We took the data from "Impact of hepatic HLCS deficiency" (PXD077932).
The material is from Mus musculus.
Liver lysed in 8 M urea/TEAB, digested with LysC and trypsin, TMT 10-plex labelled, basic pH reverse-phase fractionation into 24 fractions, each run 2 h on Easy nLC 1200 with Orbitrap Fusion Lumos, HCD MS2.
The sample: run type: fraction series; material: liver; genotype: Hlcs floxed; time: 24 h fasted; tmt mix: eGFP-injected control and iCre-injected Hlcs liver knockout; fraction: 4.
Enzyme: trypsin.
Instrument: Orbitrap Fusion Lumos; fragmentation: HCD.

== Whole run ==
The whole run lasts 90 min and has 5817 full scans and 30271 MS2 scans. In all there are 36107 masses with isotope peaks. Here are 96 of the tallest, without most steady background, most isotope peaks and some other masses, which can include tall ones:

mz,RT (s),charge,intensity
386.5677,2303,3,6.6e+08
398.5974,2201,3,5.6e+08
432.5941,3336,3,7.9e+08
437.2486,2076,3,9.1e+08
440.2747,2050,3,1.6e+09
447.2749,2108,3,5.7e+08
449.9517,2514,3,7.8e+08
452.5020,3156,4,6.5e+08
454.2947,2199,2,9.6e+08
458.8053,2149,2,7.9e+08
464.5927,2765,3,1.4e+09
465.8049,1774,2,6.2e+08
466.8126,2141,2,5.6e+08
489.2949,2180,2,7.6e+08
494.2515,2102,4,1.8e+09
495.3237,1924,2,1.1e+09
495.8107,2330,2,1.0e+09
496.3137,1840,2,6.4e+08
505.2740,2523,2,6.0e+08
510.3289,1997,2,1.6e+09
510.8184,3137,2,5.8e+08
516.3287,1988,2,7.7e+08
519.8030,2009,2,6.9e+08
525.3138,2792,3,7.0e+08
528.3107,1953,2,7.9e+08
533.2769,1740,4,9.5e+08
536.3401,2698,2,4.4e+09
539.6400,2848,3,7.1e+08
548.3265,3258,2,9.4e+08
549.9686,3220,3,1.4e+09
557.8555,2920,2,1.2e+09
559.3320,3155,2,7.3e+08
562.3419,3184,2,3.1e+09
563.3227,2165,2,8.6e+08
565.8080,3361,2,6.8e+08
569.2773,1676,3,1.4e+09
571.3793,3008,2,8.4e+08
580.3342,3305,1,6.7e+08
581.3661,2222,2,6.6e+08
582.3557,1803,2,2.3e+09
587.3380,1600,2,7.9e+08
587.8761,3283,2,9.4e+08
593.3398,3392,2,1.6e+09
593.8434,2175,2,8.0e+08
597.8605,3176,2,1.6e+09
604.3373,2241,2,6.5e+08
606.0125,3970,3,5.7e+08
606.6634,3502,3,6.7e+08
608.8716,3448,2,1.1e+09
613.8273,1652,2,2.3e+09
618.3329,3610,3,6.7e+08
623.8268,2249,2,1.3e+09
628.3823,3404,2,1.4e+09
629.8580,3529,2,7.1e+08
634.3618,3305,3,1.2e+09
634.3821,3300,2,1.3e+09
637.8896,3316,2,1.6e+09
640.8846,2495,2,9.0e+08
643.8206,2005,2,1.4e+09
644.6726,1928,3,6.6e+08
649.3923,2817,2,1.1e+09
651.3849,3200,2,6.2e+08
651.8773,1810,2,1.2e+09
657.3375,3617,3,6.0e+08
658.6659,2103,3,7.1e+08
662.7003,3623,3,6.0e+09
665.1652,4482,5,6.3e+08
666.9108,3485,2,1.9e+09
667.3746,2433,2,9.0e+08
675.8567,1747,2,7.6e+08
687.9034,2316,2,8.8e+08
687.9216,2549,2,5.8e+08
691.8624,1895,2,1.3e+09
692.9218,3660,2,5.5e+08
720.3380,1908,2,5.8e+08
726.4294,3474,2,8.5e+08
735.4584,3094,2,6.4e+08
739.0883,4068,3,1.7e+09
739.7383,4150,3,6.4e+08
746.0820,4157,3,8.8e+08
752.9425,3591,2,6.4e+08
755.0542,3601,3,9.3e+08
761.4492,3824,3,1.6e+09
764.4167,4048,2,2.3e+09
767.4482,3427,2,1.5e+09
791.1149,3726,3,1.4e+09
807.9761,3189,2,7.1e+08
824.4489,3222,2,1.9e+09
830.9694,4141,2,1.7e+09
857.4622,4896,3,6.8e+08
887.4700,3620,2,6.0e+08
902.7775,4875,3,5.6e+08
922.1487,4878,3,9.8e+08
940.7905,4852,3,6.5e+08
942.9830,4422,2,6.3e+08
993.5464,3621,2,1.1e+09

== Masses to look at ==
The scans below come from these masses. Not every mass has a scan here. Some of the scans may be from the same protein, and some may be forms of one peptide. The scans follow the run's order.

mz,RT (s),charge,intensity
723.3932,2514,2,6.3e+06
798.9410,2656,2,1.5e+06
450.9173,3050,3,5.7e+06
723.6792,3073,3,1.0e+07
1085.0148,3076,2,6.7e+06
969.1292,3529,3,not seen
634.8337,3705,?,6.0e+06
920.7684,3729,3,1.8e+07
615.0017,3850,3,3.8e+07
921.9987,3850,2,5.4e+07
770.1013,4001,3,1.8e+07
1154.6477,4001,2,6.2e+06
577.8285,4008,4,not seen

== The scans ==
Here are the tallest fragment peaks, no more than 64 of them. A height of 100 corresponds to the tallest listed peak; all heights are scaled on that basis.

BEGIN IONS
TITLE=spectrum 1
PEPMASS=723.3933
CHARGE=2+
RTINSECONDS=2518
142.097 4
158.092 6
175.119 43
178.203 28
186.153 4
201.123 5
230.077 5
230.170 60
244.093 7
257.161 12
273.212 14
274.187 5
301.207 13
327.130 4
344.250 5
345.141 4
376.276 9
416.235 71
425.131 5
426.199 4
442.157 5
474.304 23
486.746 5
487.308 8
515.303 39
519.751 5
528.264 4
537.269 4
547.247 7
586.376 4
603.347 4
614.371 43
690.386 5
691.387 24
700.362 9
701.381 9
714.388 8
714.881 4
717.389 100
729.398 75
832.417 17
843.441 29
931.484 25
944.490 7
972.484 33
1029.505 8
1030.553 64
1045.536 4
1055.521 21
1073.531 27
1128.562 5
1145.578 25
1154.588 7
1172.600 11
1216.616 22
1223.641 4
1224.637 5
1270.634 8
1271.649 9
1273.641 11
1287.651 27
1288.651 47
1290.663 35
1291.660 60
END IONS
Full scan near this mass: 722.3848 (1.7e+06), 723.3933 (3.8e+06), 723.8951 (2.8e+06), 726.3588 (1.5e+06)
What it could be:
* (+229.16)-ADVVDNETVVR | confident
From: Epithelial splicing regulatory protein 2 (Esrp2, Q8K0G8)
Fragment ions:
* 158.092 = y1-17
* 175.119 = y1
* 201.123 = int TV
* 230.077 = int DN
* 230.170 = intact tag
* 244.093 = int NE
* 257.161 = y2-17
* 273.212 = a1
* 274.187 = y2
* 301.207 = b1
* 327.130 = int NET-18
* 345.141 = int NET
* 416.235 = b2
* 474.304 = y4
* 487.308 = a3
* 515.303 = b3
* 586.376 = a4
* 603.347 = y5
* 614.371 = b4
* 700.362 = y6-17
* 714.388 = precursor-18(2+)
* 714.881 = precursor-17(2+)
* 717.389 = y6
* 729.398 = b5
* 832.417 = y7
* 843.441 = b6
* 931.484 = y8
* 944.490 = a7
* 972.484 = b7
* 1030.553 = y9
* 1045.536 = a8
* 1055.521 = b8-18
* 1073.531 = b8
* 1128.562 = y10-17
* 1145.578 = y10
* 1154.588 = b9-18
* 1172.600 = b9

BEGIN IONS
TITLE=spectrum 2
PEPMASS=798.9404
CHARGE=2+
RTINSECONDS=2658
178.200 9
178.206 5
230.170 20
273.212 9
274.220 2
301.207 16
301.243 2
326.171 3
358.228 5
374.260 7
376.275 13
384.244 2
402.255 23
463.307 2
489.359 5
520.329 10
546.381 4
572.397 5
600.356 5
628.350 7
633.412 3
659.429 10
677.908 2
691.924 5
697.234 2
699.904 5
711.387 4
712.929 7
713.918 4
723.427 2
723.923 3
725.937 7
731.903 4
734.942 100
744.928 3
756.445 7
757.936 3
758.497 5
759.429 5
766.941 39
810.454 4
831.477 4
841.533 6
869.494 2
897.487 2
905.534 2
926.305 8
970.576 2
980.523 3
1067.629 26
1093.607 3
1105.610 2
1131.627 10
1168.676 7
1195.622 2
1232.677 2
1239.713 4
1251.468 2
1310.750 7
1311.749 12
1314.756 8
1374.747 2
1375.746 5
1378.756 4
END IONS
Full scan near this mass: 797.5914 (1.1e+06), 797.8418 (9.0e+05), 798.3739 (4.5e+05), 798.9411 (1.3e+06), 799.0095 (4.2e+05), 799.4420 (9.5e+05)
What it could be:
* (+229.16)-ATPEM(+15.99)VSM(+15.99)LK(+229.16) | confident
From: Glutaryl-CoA dehydrogenase, mitochondrial (Gcdh, Q60759)
Fragment ions:
* 230.170 = intact tag
* 273.212 = a1
* 301.207 = b1
* 374.260 = a2
* 376.275 = y1
* 384.244 = b2-18
* 402.255 = b2
* 489.359 = y2
* 572.397 = y3-64
* 600.356 = a4
* 628.350 = b4
* 659.429 = y4-64
* 711.387 = b5-64
* 723.427 = y4
* 758.497 = y5-64
* 766.941 = precursor-64(2+)
* 810.454 = b6-64
* 897.487 = b7-64
* 905.534 = y6-64
* 1131.627 = y8-64
* 1195.622 = y8
* 1232.677 = y9-64

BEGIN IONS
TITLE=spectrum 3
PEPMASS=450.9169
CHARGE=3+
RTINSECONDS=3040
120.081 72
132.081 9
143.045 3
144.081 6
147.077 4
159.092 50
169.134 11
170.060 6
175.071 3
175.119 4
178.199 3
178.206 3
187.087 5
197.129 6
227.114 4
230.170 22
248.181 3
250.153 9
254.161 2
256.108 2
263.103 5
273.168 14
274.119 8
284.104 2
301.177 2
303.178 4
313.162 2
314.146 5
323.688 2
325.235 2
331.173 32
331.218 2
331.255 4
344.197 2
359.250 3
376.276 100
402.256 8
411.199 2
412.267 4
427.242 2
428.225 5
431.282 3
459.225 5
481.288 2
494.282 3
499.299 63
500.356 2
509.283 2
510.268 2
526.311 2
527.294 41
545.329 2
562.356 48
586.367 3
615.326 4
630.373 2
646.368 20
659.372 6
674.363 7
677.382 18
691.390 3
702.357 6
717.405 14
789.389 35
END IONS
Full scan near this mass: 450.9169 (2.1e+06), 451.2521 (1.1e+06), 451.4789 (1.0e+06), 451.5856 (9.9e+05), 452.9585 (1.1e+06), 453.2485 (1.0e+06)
What it could be:
* SSRPVFDWK(+229.16) | confident
From: Glutaryl-CoA dehydrogenase, mitochondrial (Gcdh, Q60759)
Fragment ions:
* 120.081 = immonium F
* 147.077 = a2
* 159.092 = immonium W
* 169.134 = int PV-28
* 175.071 = b2
* 197.129 = int PV
* 230.170 = intact tag
* 254.161 = int RP
* 263.103 = int FD
* 273.168 = y2-17(2+)
* 303.178 = a3
* 313.162 = b3-18
* 314.146 = b3-17
* 331.173 = b3
* 344.197 = int PVF
* 359.250 = y1-17
* 376.276 = y1
* 411.199 = b4-17
* 428.225 = b4
* 459.225 = int PVFD
* 499.299 = a5
* 509.283 = b5-18
* 510.268 = b5-17
* 527.294 = b5
* 545.329 = y2-17
* 562.356 = y2
* 646.368 = a6
* 659.372 = y3-18
* 674.363 = b6
* 677.382 = y3
* 789.389 = b7

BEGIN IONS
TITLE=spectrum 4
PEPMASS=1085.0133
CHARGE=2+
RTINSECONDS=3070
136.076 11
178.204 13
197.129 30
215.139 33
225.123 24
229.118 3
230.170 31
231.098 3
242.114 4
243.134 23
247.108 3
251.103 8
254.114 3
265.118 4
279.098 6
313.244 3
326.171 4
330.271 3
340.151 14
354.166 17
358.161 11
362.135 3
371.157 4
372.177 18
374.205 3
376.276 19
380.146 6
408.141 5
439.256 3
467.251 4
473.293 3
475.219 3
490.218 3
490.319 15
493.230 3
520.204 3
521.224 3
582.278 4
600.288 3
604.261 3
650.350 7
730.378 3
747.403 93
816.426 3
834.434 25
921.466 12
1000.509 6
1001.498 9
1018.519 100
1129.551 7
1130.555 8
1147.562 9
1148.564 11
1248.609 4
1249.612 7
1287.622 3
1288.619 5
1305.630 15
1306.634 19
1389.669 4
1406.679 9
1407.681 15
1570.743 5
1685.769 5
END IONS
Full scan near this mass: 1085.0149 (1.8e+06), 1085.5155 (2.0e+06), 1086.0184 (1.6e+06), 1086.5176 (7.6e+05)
What it could be:
* EIEIDYTGTEPSSPC(+57.02)NK(+229.16) | confident
From: Cell cycle control protein 50A (Tmem30a, Q8VEK0)
Fragment ions:
* 136.076 = immonium Y
* 215.139 = a2
* 225.123 = b2-18
* 229.118 = int ID
* 230.170 = intact tag
* 231.098 = int TE
* 243.134 = b2
* 247.108 = int YT-18
* 251.103 = int DY-28
* 265.118 = int YT
* 279.098 = int DY
* 340.151 = int EID-18
* 354.166 = b3-18
* 358.161 = int EID
* 362.135 = int DYT-18
* 372.177 = b3
* 376.276 = y1
* 380.146 = int DYT
* 467.251 = b4-18
* 473.293 = y2-17
* 490.319 = y2
* 493.230 = int IDYT
* 521.224 = int EIDY
* 582.278 = b5-18
* 600.288 = b5
* 650.350 = y3
* 730.378 = y4-17
* 747.403 = y4
* 816.426 = y5-18
* 834.434 = y5
* 921.466 = y6
* 1000.509 = y7-18
* 1001.498 = y7-17
* 1018.519 = y7
* 1129.551 = y8-18
* 1130.555 = y8-18 M+1
* 1147.562 = y8
* 1148.564 = y8 M+1
* 1248.609 = y9
* 1287.622 = y10-18
* 1305.630 = y10
* 1306.634 = y10 M+1
* 1406.679 = y11
* 1407.681 = y11 M+1

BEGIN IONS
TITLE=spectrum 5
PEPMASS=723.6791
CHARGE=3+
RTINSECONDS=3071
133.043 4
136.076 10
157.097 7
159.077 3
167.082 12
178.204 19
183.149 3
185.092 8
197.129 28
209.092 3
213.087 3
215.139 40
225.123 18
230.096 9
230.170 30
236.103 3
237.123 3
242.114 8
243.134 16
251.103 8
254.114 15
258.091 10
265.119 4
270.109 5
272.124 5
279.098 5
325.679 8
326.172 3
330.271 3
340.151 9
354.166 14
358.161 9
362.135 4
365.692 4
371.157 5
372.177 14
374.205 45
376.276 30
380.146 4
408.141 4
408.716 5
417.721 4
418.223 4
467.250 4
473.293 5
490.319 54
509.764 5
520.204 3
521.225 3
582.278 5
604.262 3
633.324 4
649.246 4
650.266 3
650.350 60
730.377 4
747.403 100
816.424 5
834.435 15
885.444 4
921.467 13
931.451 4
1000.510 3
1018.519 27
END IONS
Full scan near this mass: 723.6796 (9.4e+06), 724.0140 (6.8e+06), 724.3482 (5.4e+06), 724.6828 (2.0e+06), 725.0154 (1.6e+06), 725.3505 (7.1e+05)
Same neutral mass as scan 4, in a different charge state and at about the same time. Recurring here: that scan's b3, y1, y2, y3, y4, y5, y6 and y7.
What it could be:
* EIEIDYTGTEPSSPC(+57.02)NK(+229.16) | confident
From: Cell cycle control protein 50A (Tmem30a, Q8VEK0)
Fragment ions:
* 133.043 = immonium C(cam)
* 136.076 = immonium Y
* 157.097 = int PS-28
* 159.077 = int TG
* 167.082 = int PS-18
* 185.092 = int PS
* 215.139 = a2
* 225.123 = b2-18
* 230.096 = int PC(+57.02)-28
* 230.170 = intact tag
* 237.123 = int YT-28
* 243.134 = b2
* 251.103 = int DY-28
* 254.114 = int PSS-18
* 258.091 = int PC(+57.02)
* 265.119 = int YT
* 272.124 = int PSS
* 279.098 = int DY
* 325.679 = y3(2+)
* 340.151 = int EID-18
* 354.166 = b3-18
* 358.161 = int EID
* 362.135 = int DYT-18
* 365.692 = y4-17(2+)
* 372.177 = b3
* 374.205 = y4(2+)
* 376.276 = y1
* 380.146 = int DYT
* 408.716 = y5-18(2+)
* 417.721 = y5(2+)
* 467.250 = b4-18
* 473.293 = y2-17
* 490.319 = y2
* 509.764 = y7(2+)
* 521.225 = int EIDY
* 582.278 = b5-18
* 633.324 = y3-17
* 650.350 = y3
* 730.377 = y4-17
* 747.403 = y4
* 816.424 = y5-18
* 834.435 = y5
* 921.467 = y6
* 1000.510 = y7-18
* 1018.519 = y7

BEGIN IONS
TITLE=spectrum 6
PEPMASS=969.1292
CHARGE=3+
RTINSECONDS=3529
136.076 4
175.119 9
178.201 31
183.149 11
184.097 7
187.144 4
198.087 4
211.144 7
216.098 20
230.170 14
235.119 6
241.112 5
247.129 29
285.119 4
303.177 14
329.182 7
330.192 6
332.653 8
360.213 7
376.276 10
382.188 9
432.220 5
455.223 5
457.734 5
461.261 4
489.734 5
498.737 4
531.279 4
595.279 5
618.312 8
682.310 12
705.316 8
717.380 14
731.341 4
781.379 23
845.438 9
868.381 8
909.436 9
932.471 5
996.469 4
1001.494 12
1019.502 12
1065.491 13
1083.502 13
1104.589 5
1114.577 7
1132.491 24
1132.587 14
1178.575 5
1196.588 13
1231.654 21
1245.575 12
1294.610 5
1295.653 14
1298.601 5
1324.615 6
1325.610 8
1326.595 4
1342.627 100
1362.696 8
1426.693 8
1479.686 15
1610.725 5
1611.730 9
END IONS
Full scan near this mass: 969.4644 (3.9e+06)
What it could be:
* (+229.16)-SM(+15.99)MSVQSSLVMHPIYTYGSEEQR | tentative
* (+229.16)-SMM(+15.99)SVQSSLVMHPIYTYGSEEQR | tentative
Same sequence; the site is what is uncertain.
From: Glutaryl-CoA dehydrogenase, mitochondrial (Gcdh, Q60759)
Fragment ions (top candidate):
* 136.076 = immonium Y
* 175.119 = y1
* 183.149 = int PI-28
* 198.087 = int QS-18
* 211.144 = int PI
* 216.098 = int QS
* 230.170 = intact tag
* 235.119 = int HP
* 303.177 = y2
* 432.220 = y3
* 531.279 = b3-64
* 595.279 = b3
* 618.312 = b4-64
* 682.310 = b4
* 705.316 = y6
* 717.380 = b5-64
* 731.341 = y12-18(2+)
* 781.379 = b5
* 845.438 = b6-64
* 868.381 = y7
* 909.436 = b6
* 932.471 = b7-64
* 996.469 = b7
* 1019.502 = b16(2+)
* 1065.491 = b8-18
* 1083.502 = b8
* 1132.491 = y9
* 1132.587 = b9-64
* 1178.575 = b9-18
* 1196.588 = b9
* 1231.654 = b10-64
* 1245.575 = y10
* 1295.653 = b10
* 1324.615 = y11-18
* 1325.610 = y11-17
* 1342.627 = y11
* 1362.696 = b11-64
* 1426.693 = b11
* 1479.686 = y12
* 1610.725 = y13
* 1611.730 = y13 M+1

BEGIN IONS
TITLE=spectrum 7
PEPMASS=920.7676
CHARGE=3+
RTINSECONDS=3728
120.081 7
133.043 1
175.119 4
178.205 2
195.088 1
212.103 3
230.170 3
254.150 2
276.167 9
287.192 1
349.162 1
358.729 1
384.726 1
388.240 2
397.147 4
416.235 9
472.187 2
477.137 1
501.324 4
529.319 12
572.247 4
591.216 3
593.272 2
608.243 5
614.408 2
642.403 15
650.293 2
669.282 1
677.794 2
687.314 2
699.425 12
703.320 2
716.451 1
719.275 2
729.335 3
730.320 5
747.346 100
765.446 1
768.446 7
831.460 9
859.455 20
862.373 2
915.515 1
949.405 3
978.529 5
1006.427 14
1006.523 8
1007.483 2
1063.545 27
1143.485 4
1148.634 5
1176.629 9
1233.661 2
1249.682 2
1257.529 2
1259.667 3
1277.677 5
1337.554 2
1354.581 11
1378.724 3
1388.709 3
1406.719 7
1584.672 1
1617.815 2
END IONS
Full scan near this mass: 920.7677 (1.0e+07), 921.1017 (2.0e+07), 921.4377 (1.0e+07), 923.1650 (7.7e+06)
What it could be:
* (+229.16)-GELLGC(+57.02)FGLTEPNHGSDPGGMETR | confident
From: Glutaryl-CoA dehydrogenase, mitochondrial (Gcdh, Q60759)
Fragment ions:
* 120.081 = immonium F
* 133.043 = immonium C(cam)
* 175.119 = y1
* 195.088 = int HG
* 212.103 = int PN
* 230.170 = intact tag
* 276.167 = y2
* 287.192 = b1
* 349.162 = int PNH
* 388.240 = a2
* 397.147 = int HGSD
* 416.235 = b2
* 472.187 = int PGGME
* 501.324 = a3
* 529.319 = b3
* 572.247 = y11(2+)
* 593.272 = y5
* 608.243 = int PNHGSD
* 614.408 = a4
* 642.403 = b4
* 650.293 = y6
* 669.282 = y13-17(2+)
* 677.794 = y13(2+)
* 699.425 = b5
* 729.335 = y7-18
* 730.320 = y7-17
* 747.346 = y7
* 831.460 = a6
* 859.455 = b6
* 862.373 = y8
* 949.405 = y9
* 978.529 = a7
* 1006.427 = y10
* 1006.523 = b7
* 1007.483 = b17(2+)
* 1063.545 = b8
* 1143.485 = y11
* 1148.634 = a9
* 1176.629 = b9
* 1249.682 = a10
* 1257.529 = y12
* 1259.667 = b10-18
* 1277.677 = b10
* 1337.554 = y13-17
* 1354.581 = y13
* 1378.724 = a11
* 1388.709 = b11-18
* 1406.719 = b11
* 1584.672 = y15
* 1617.815 = b13

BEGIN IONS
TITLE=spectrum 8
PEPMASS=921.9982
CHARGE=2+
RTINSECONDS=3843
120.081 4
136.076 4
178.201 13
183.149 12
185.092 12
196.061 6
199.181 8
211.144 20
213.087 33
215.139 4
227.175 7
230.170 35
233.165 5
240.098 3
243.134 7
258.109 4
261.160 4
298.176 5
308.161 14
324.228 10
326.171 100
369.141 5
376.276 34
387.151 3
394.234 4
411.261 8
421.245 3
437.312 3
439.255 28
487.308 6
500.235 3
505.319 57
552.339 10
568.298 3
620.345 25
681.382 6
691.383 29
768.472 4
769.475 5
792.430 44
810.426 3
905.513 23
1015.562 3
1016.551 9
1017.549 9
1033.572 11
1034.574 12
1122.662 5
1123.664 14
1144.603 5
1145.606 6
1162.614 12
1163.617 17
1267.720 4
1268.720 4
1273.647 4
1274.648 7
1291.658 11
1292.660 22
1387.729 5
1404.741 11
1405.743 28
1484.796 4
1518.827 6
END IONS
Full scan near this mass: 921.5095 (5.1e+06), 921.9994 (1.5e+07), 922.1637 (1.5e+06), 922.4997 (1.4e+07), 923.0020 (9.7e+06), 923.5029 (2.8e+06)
What it could be:
* DPLILEEQLTADEK(+229.16) | confident
From: Glutaryl-CoA dehydrogenase, mitochondrial (Gcdh, Q60759)
Fragment ions:
* 183.149 = int PL-28
* 185.092 = a2
* 199.181 = int LI-28
* 211.144 = int PL
* 213.087 = b2
* 215.139 = int LT
* 227.175 = int LI
* 230.170 = intact tag
* 240.098 = int EQ-18
* 243.134 = int LE
* 258.109 = int EQ
* 298.176 = a3
* 308.161 = b3-18
* 324.228 = int PLI
* 326.171 = b3
* 369.141 = int EEQ-18
* 376.276 = y1
* 387.151 = int EEQ
* 411.261 = a4
* 421.245 = b4-18
* 437.312 = int PLIL
* 439.255 = b4
* 487.308 = y2-18
* 500.235 = int LEEQ
* 505.319 = y2
* 552.339 = b5
* 620.345 = y3
* 681.382 = b6
* 691.383 = y4
* 792.430 = y5
* 810.426 = b7
* 905.513 = y6
* 1015.562 = y7-18
* 1016.551 = y7-17
* 1017.549 = y7-17 M+1
* 1033.572 = y7
* 1034.574 = y7 M+1
* 1144.603 = y8-18
* 1145.606 = y8-18 M+1
* 1162.614 = y8
* 1273.647 = y9-18
* 1291.658 = y9
* 1404.741 = y10

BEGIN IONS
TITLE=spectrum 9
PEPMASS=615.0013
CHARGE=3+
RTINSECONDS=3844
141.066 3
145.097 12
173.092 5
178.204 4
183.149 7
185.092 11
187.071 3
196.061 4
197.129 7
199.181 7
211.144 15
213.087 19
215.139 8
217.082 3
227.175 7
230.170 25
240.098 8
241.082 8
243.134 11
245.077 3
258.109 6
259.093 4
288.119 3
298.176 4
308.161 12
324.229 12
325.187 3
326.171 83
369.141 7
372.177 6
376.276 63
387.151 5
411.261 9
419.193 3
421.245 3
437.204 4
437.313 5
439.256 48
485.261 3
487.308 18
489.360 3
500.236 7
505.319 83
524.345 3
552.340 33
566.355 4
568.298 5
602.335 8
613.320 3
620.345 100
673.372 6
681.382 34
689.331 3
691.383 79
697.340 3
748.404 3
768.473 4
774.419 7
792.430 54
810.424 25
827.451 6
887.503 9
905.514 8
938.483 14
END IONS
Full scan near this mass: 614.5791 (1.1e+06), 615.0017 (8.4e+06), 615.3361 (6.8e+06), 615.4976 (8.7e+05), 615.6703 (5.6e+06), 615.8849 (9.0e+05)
Same neutral mass as scan 8, in a different charge state and at about the same time. The peaks in common include that scan's b6, b7, y1, y2, y3, y4, y5 and y6.
What it could be:
* DPLILEEQLTADEK(+229.16) | confident
From: Glutaryl-CoA dehydrogenase, mitochondrial (Gcdh, Q60759)
Fragment ions:
* 145.097 = int TA-28
* 173.092 = int TA
* 183.149 = int PL-28
* 185.092 = a2
* 187.071 = int AD
* 197.129 = int LT-18
* 199.181 = int LI-28
* 211.144 = int PL
* 213.087 = b2
* 215.139 = int LT
* 217.082 = int DE-28
* 227.175 = int LI
* 230.170 = intact tag
* 240.098 = int EQ-18
* 241.082 = int EE-18
* 243.134 = int LE
* 245.077 = int DE
* 258.109 = int EQ
* 259.093 = int EE
* 288.119 = int TAD
* 298.176 = a3
* 308.161 = b3-18
* 324.229 = int PLI
* 326.171 = b3
* 369.141 = int EEQ-18
* 372.177 = int LEE
* 376.276 = y1
* 387.151 = int EEQ
* 411.261 = a4
* 421.245 = b4-18
* 437.313 = int PLIL
* 439.256 = b4
* 485.261 = int ILEE
* 487.308 = y2-18
* 500.236 = int LEEQ
* 505.319 = y2
* 524.345 = a5
* 552.340 = b5
* 566.355 = int PLILE
* 602.335 = y3-18
* 620.345 = y3
* 673.372 = y4-18
* 681.382 = b6
* 691.383 = y4
* 774.419 = y5-18
* 792.430 = y5
* 810.424 = b7
* 887.503 = y6-18
* 905.514 = y6
* 938.483 = b8

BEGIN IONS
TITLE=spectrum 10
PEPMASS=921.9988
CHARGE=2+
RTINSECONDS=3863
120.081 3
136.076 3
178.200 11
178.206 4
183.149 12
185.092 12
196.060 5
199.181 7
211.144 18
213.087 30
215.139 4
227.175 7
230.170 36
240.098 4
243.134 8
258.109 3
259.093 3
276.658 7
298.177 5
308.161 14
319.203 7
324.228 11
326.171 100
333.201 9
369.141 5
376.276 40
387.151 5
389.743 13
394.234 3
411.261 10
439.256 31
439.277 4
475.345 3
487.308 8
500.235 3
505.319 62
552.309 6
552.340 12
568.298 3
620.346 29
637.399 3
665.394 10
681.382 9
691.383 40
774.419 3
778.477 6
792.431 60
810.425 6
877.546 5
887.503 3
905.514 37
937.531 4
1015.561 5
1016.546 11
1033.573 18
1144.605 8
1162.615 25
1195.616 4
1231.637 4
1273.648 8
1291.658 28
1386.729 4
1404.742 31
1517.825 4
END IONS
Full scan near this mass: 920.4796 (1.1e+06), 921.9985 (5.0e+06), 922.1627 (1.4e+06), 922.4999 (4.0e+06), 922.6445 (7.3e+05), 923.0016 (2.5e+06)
The same neutral mass as scan 9, at another charge and at about the same time. Recurring here: scan 9's b6, b7, y1, y2, y3, y4, y5 and y6.
What it could be:
* DPLILEEQLTADEK(+229.16) | confident
From: Glutaryl-CoA dehydrogenase, mitochondrial (Gcdh, Q60759)
Fragment ions:
* 183.149 = int PL-28
* 185.092 = a2
* 199.181 = int LI-28
* 211.144 = int PL
* 213.087 = b2
* 215.139 = int LT
* 227.175 = int LI
* 230.170 = intact tag
* 240.098 = int EQ-18
* 243.134 = int LE
* 258.109 = int EQ
* 259.093 = int EE
* 298.177 = a3
* 308.161 = b3-18
* 324.228 = int PLI
* 326.171 = b3
* 369.141 = int EEQ-18
* 376.276 = y1
* 387.151 = int EEQ
* 411.261 = a4
* 439.256 = b4
* 487.308 = y2-18
* 500.235 = int LEEQ
* 505.319 = y2
* 552.340 = b5
* 620.346 = y3
* 681.382 = b6
* 691.383 = y4
* 774.419 = y5-18
* 792.431 = y5
* 810.425 = b7
* 887.503 = y6-18
* 905.514 = y6
* 1015.561 = y7-18
* 1016.546 = y7-17
* 1033.573 = y7
* 1144.605 = y8-18
* 1162.615 = y8
* 1273.648 = y9-18
* 1291.658 = y9
* 1386.729 = y10-18
* 1404.742 = y10
* 1517.825 = y11

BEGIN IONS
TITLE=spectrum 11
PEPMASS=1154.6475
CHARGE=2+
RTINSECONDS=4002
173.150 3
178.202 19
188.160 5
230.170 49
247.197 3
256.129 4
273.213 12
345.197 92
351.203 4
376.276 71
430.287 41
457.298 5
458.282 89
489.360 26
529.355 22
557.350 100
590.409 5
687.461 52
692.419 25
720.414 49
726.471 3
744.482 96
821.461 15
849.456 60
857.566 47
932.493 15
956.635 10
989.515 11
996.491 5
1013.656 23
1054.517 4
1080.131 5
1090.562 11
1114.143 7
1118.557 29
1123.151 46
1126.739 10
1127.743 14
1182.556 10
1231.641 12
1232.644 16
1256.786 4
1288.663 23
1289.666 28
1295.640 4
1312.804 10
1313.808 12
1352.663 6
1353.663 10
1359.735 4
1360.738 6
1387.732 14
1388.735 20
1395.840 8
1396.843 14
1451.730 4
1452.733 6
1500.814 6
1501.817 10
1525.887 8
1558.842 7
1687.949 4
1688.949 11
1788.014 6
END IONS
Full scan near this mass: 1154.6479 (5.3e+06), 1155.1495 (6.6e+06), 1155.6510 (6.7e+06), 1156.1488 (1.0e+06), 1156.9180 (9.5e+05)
What it could be:
* (+229.16)-DIVYEM(+15.99)GELGVLGPTIK(+229.16) | confident
From: Glutaryl-CoA dehydrogenase, mitochondrial (Gcdh, Q60759)
Fragment ions:
* 230.170 = intact tag
* 256.129 = int GPT
* 345.197 = b1
* 376.276 = y1
* 430.287 = a2
* 458.282 = b2
* 489.360 = y2
* 529.355 = a3
* 557.350 = b3
* 590.409 = y3
* 687.461 = y4
* 692.419 = a4
* 720.414 = b4
* 726.471 = y5-18
* 744.482 = y5
* 821.461 = a5
* 849.456 = b5
* 857.566 = y6
* 932.493 = b6-64
* 956.635 = y7
* 989.515 = b7-64
* 996.491 = b6
* 1013.656 = y8
* 1118.557 = b8-64
* 1126.739 = y9
* 1127.743 = y9 M+1
* 1182.556 = b8
* 1231.641 = b9-64
* 1232.644 = b9-64 M+1
* 1288.663 = b10-64
* 1289.666 = b10-64 M+1
* 1295.640 = b9
* 1312.804 = y11
* 1313.808 = y11 M+1
* 1352.663 = b10
* 1387.732 = b11-64
* 1388.735 = b11-64 M+1
* 1395.840 = y12-64
* 1451.730 = b11
* 1452.733 = b11 M+1
* 1500.814 = b12-64
* 1501.817 = b12-64 M+1
* 1687.949 = y14-64

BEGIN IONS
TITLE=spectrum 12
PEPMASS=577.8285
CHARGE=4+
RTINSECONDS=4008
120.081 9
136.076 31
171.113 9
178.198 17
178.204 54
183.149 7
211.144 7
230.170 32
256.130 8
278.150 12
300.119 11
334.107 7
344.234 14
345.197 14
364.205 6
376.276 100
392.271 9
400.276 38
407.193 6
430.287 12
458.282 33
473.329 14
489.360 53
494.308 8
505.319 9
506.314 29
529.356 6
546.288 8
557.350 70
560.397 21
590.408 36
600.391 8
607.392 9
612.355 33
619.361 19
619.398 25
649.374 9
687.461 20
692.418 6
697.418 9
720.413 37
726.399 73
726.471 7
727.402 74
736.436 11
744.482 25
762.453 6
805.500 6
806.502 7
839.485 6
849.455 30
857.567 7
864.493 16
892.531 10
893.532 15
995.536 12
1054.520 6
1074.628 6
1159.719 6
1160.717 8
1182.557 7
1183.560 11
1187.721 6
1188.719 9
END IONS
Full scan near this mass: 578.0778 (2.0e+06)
The same neutral mass as scan 11, at another charge and at about the same time. Shared peaks include scan 11's b5, b8, y1, y2, y3, y4, y5 and y6.
What it could be:
* (+229.16)-DIVYEM(+15.99)GELGVLGPTIK(+229.16) | confident
From: Glutaryl-CoA dehydrogenase, mitochondrial (Gcdh, Q60759)
Fragment ions:
* 136.076 = immonium Y
* 171.113 = int LG
* 230.170 = intact tag
* 256.130 = int GPT
* 334.107 = int EM(+15.99)G
* 344.234 = y4(2+)
* 345.197 = b1
* 376.276 = y1
* 430.287 = a2
* 458.282 = b2
* 489.360 = y2
* 529.356 = a3
* 557.350 = b3
* 590.408 = y3
* 687.461 = y4
* 692.418 = a4
* 720.413 = b4
* 726.471 = y5-18
* 744.482 = y5
* 849.455 = b5
* 857.567 = y6
* 1182.557 = b8

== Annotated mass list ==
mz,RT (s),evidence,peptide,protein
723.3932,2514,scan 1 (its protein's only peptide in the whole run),(+229.16)-ADVVDNETVVR,Esrp2 (rests on one peptide)
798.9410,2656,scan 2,(+229.16)-ATPEM(+15.99)VSM(+15.99)LK(+229.16),Gcdh
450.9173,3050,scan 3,SSRPVFDWK(+229.16),Gcdh
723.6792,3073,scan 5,EIEIDYTGTEPSSPC(+57.02)NK(+229.16),Tmem30a
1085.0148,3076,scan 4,EIEIDYTGTEPSSPC(+57.02)NK(+229.16),Tmem30a
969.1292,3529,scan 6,(+229.16)-SM(+15.99)MSVQSSLVMHPIYTYGSEEQR (site uncertain),Gcdh
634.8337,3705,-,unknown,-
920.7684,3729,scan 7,(+229.16)-GELLGC(+57.02)FGLTEPNHGSDPGGMETR,Gcdh
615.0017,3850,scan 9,DPLILEEQLTADEK(+229.16),Gcdh
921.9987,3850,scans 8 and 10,DPLILEEQLTADEK(+229.16),Gcdh
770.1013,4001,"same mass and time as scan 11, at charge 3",(+229.16)-DIVYEM(+15.99)GELGVLGPTIK(+229.16),Gcdh
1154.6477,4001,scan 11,(+229.16)-DIVYEM(+15.99)GELGVLGPTIK(+229.16),Gcdh
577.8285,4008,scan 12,(+229.16)-DIVYEM(+15.99)GELGVLGPTIK(+229.16),Gcdh

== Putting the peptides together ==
- Scans 2, 3, 6, 7, 8, 9, 10, 11 and 12: 6 peptides of Glutaryl-CoA dehydrogenase, mitochondrial (Gcdh, Q60759). These scans cover residues 43-65, 95-111, 139-161, 171-194 and 362-371 of its 438 residues.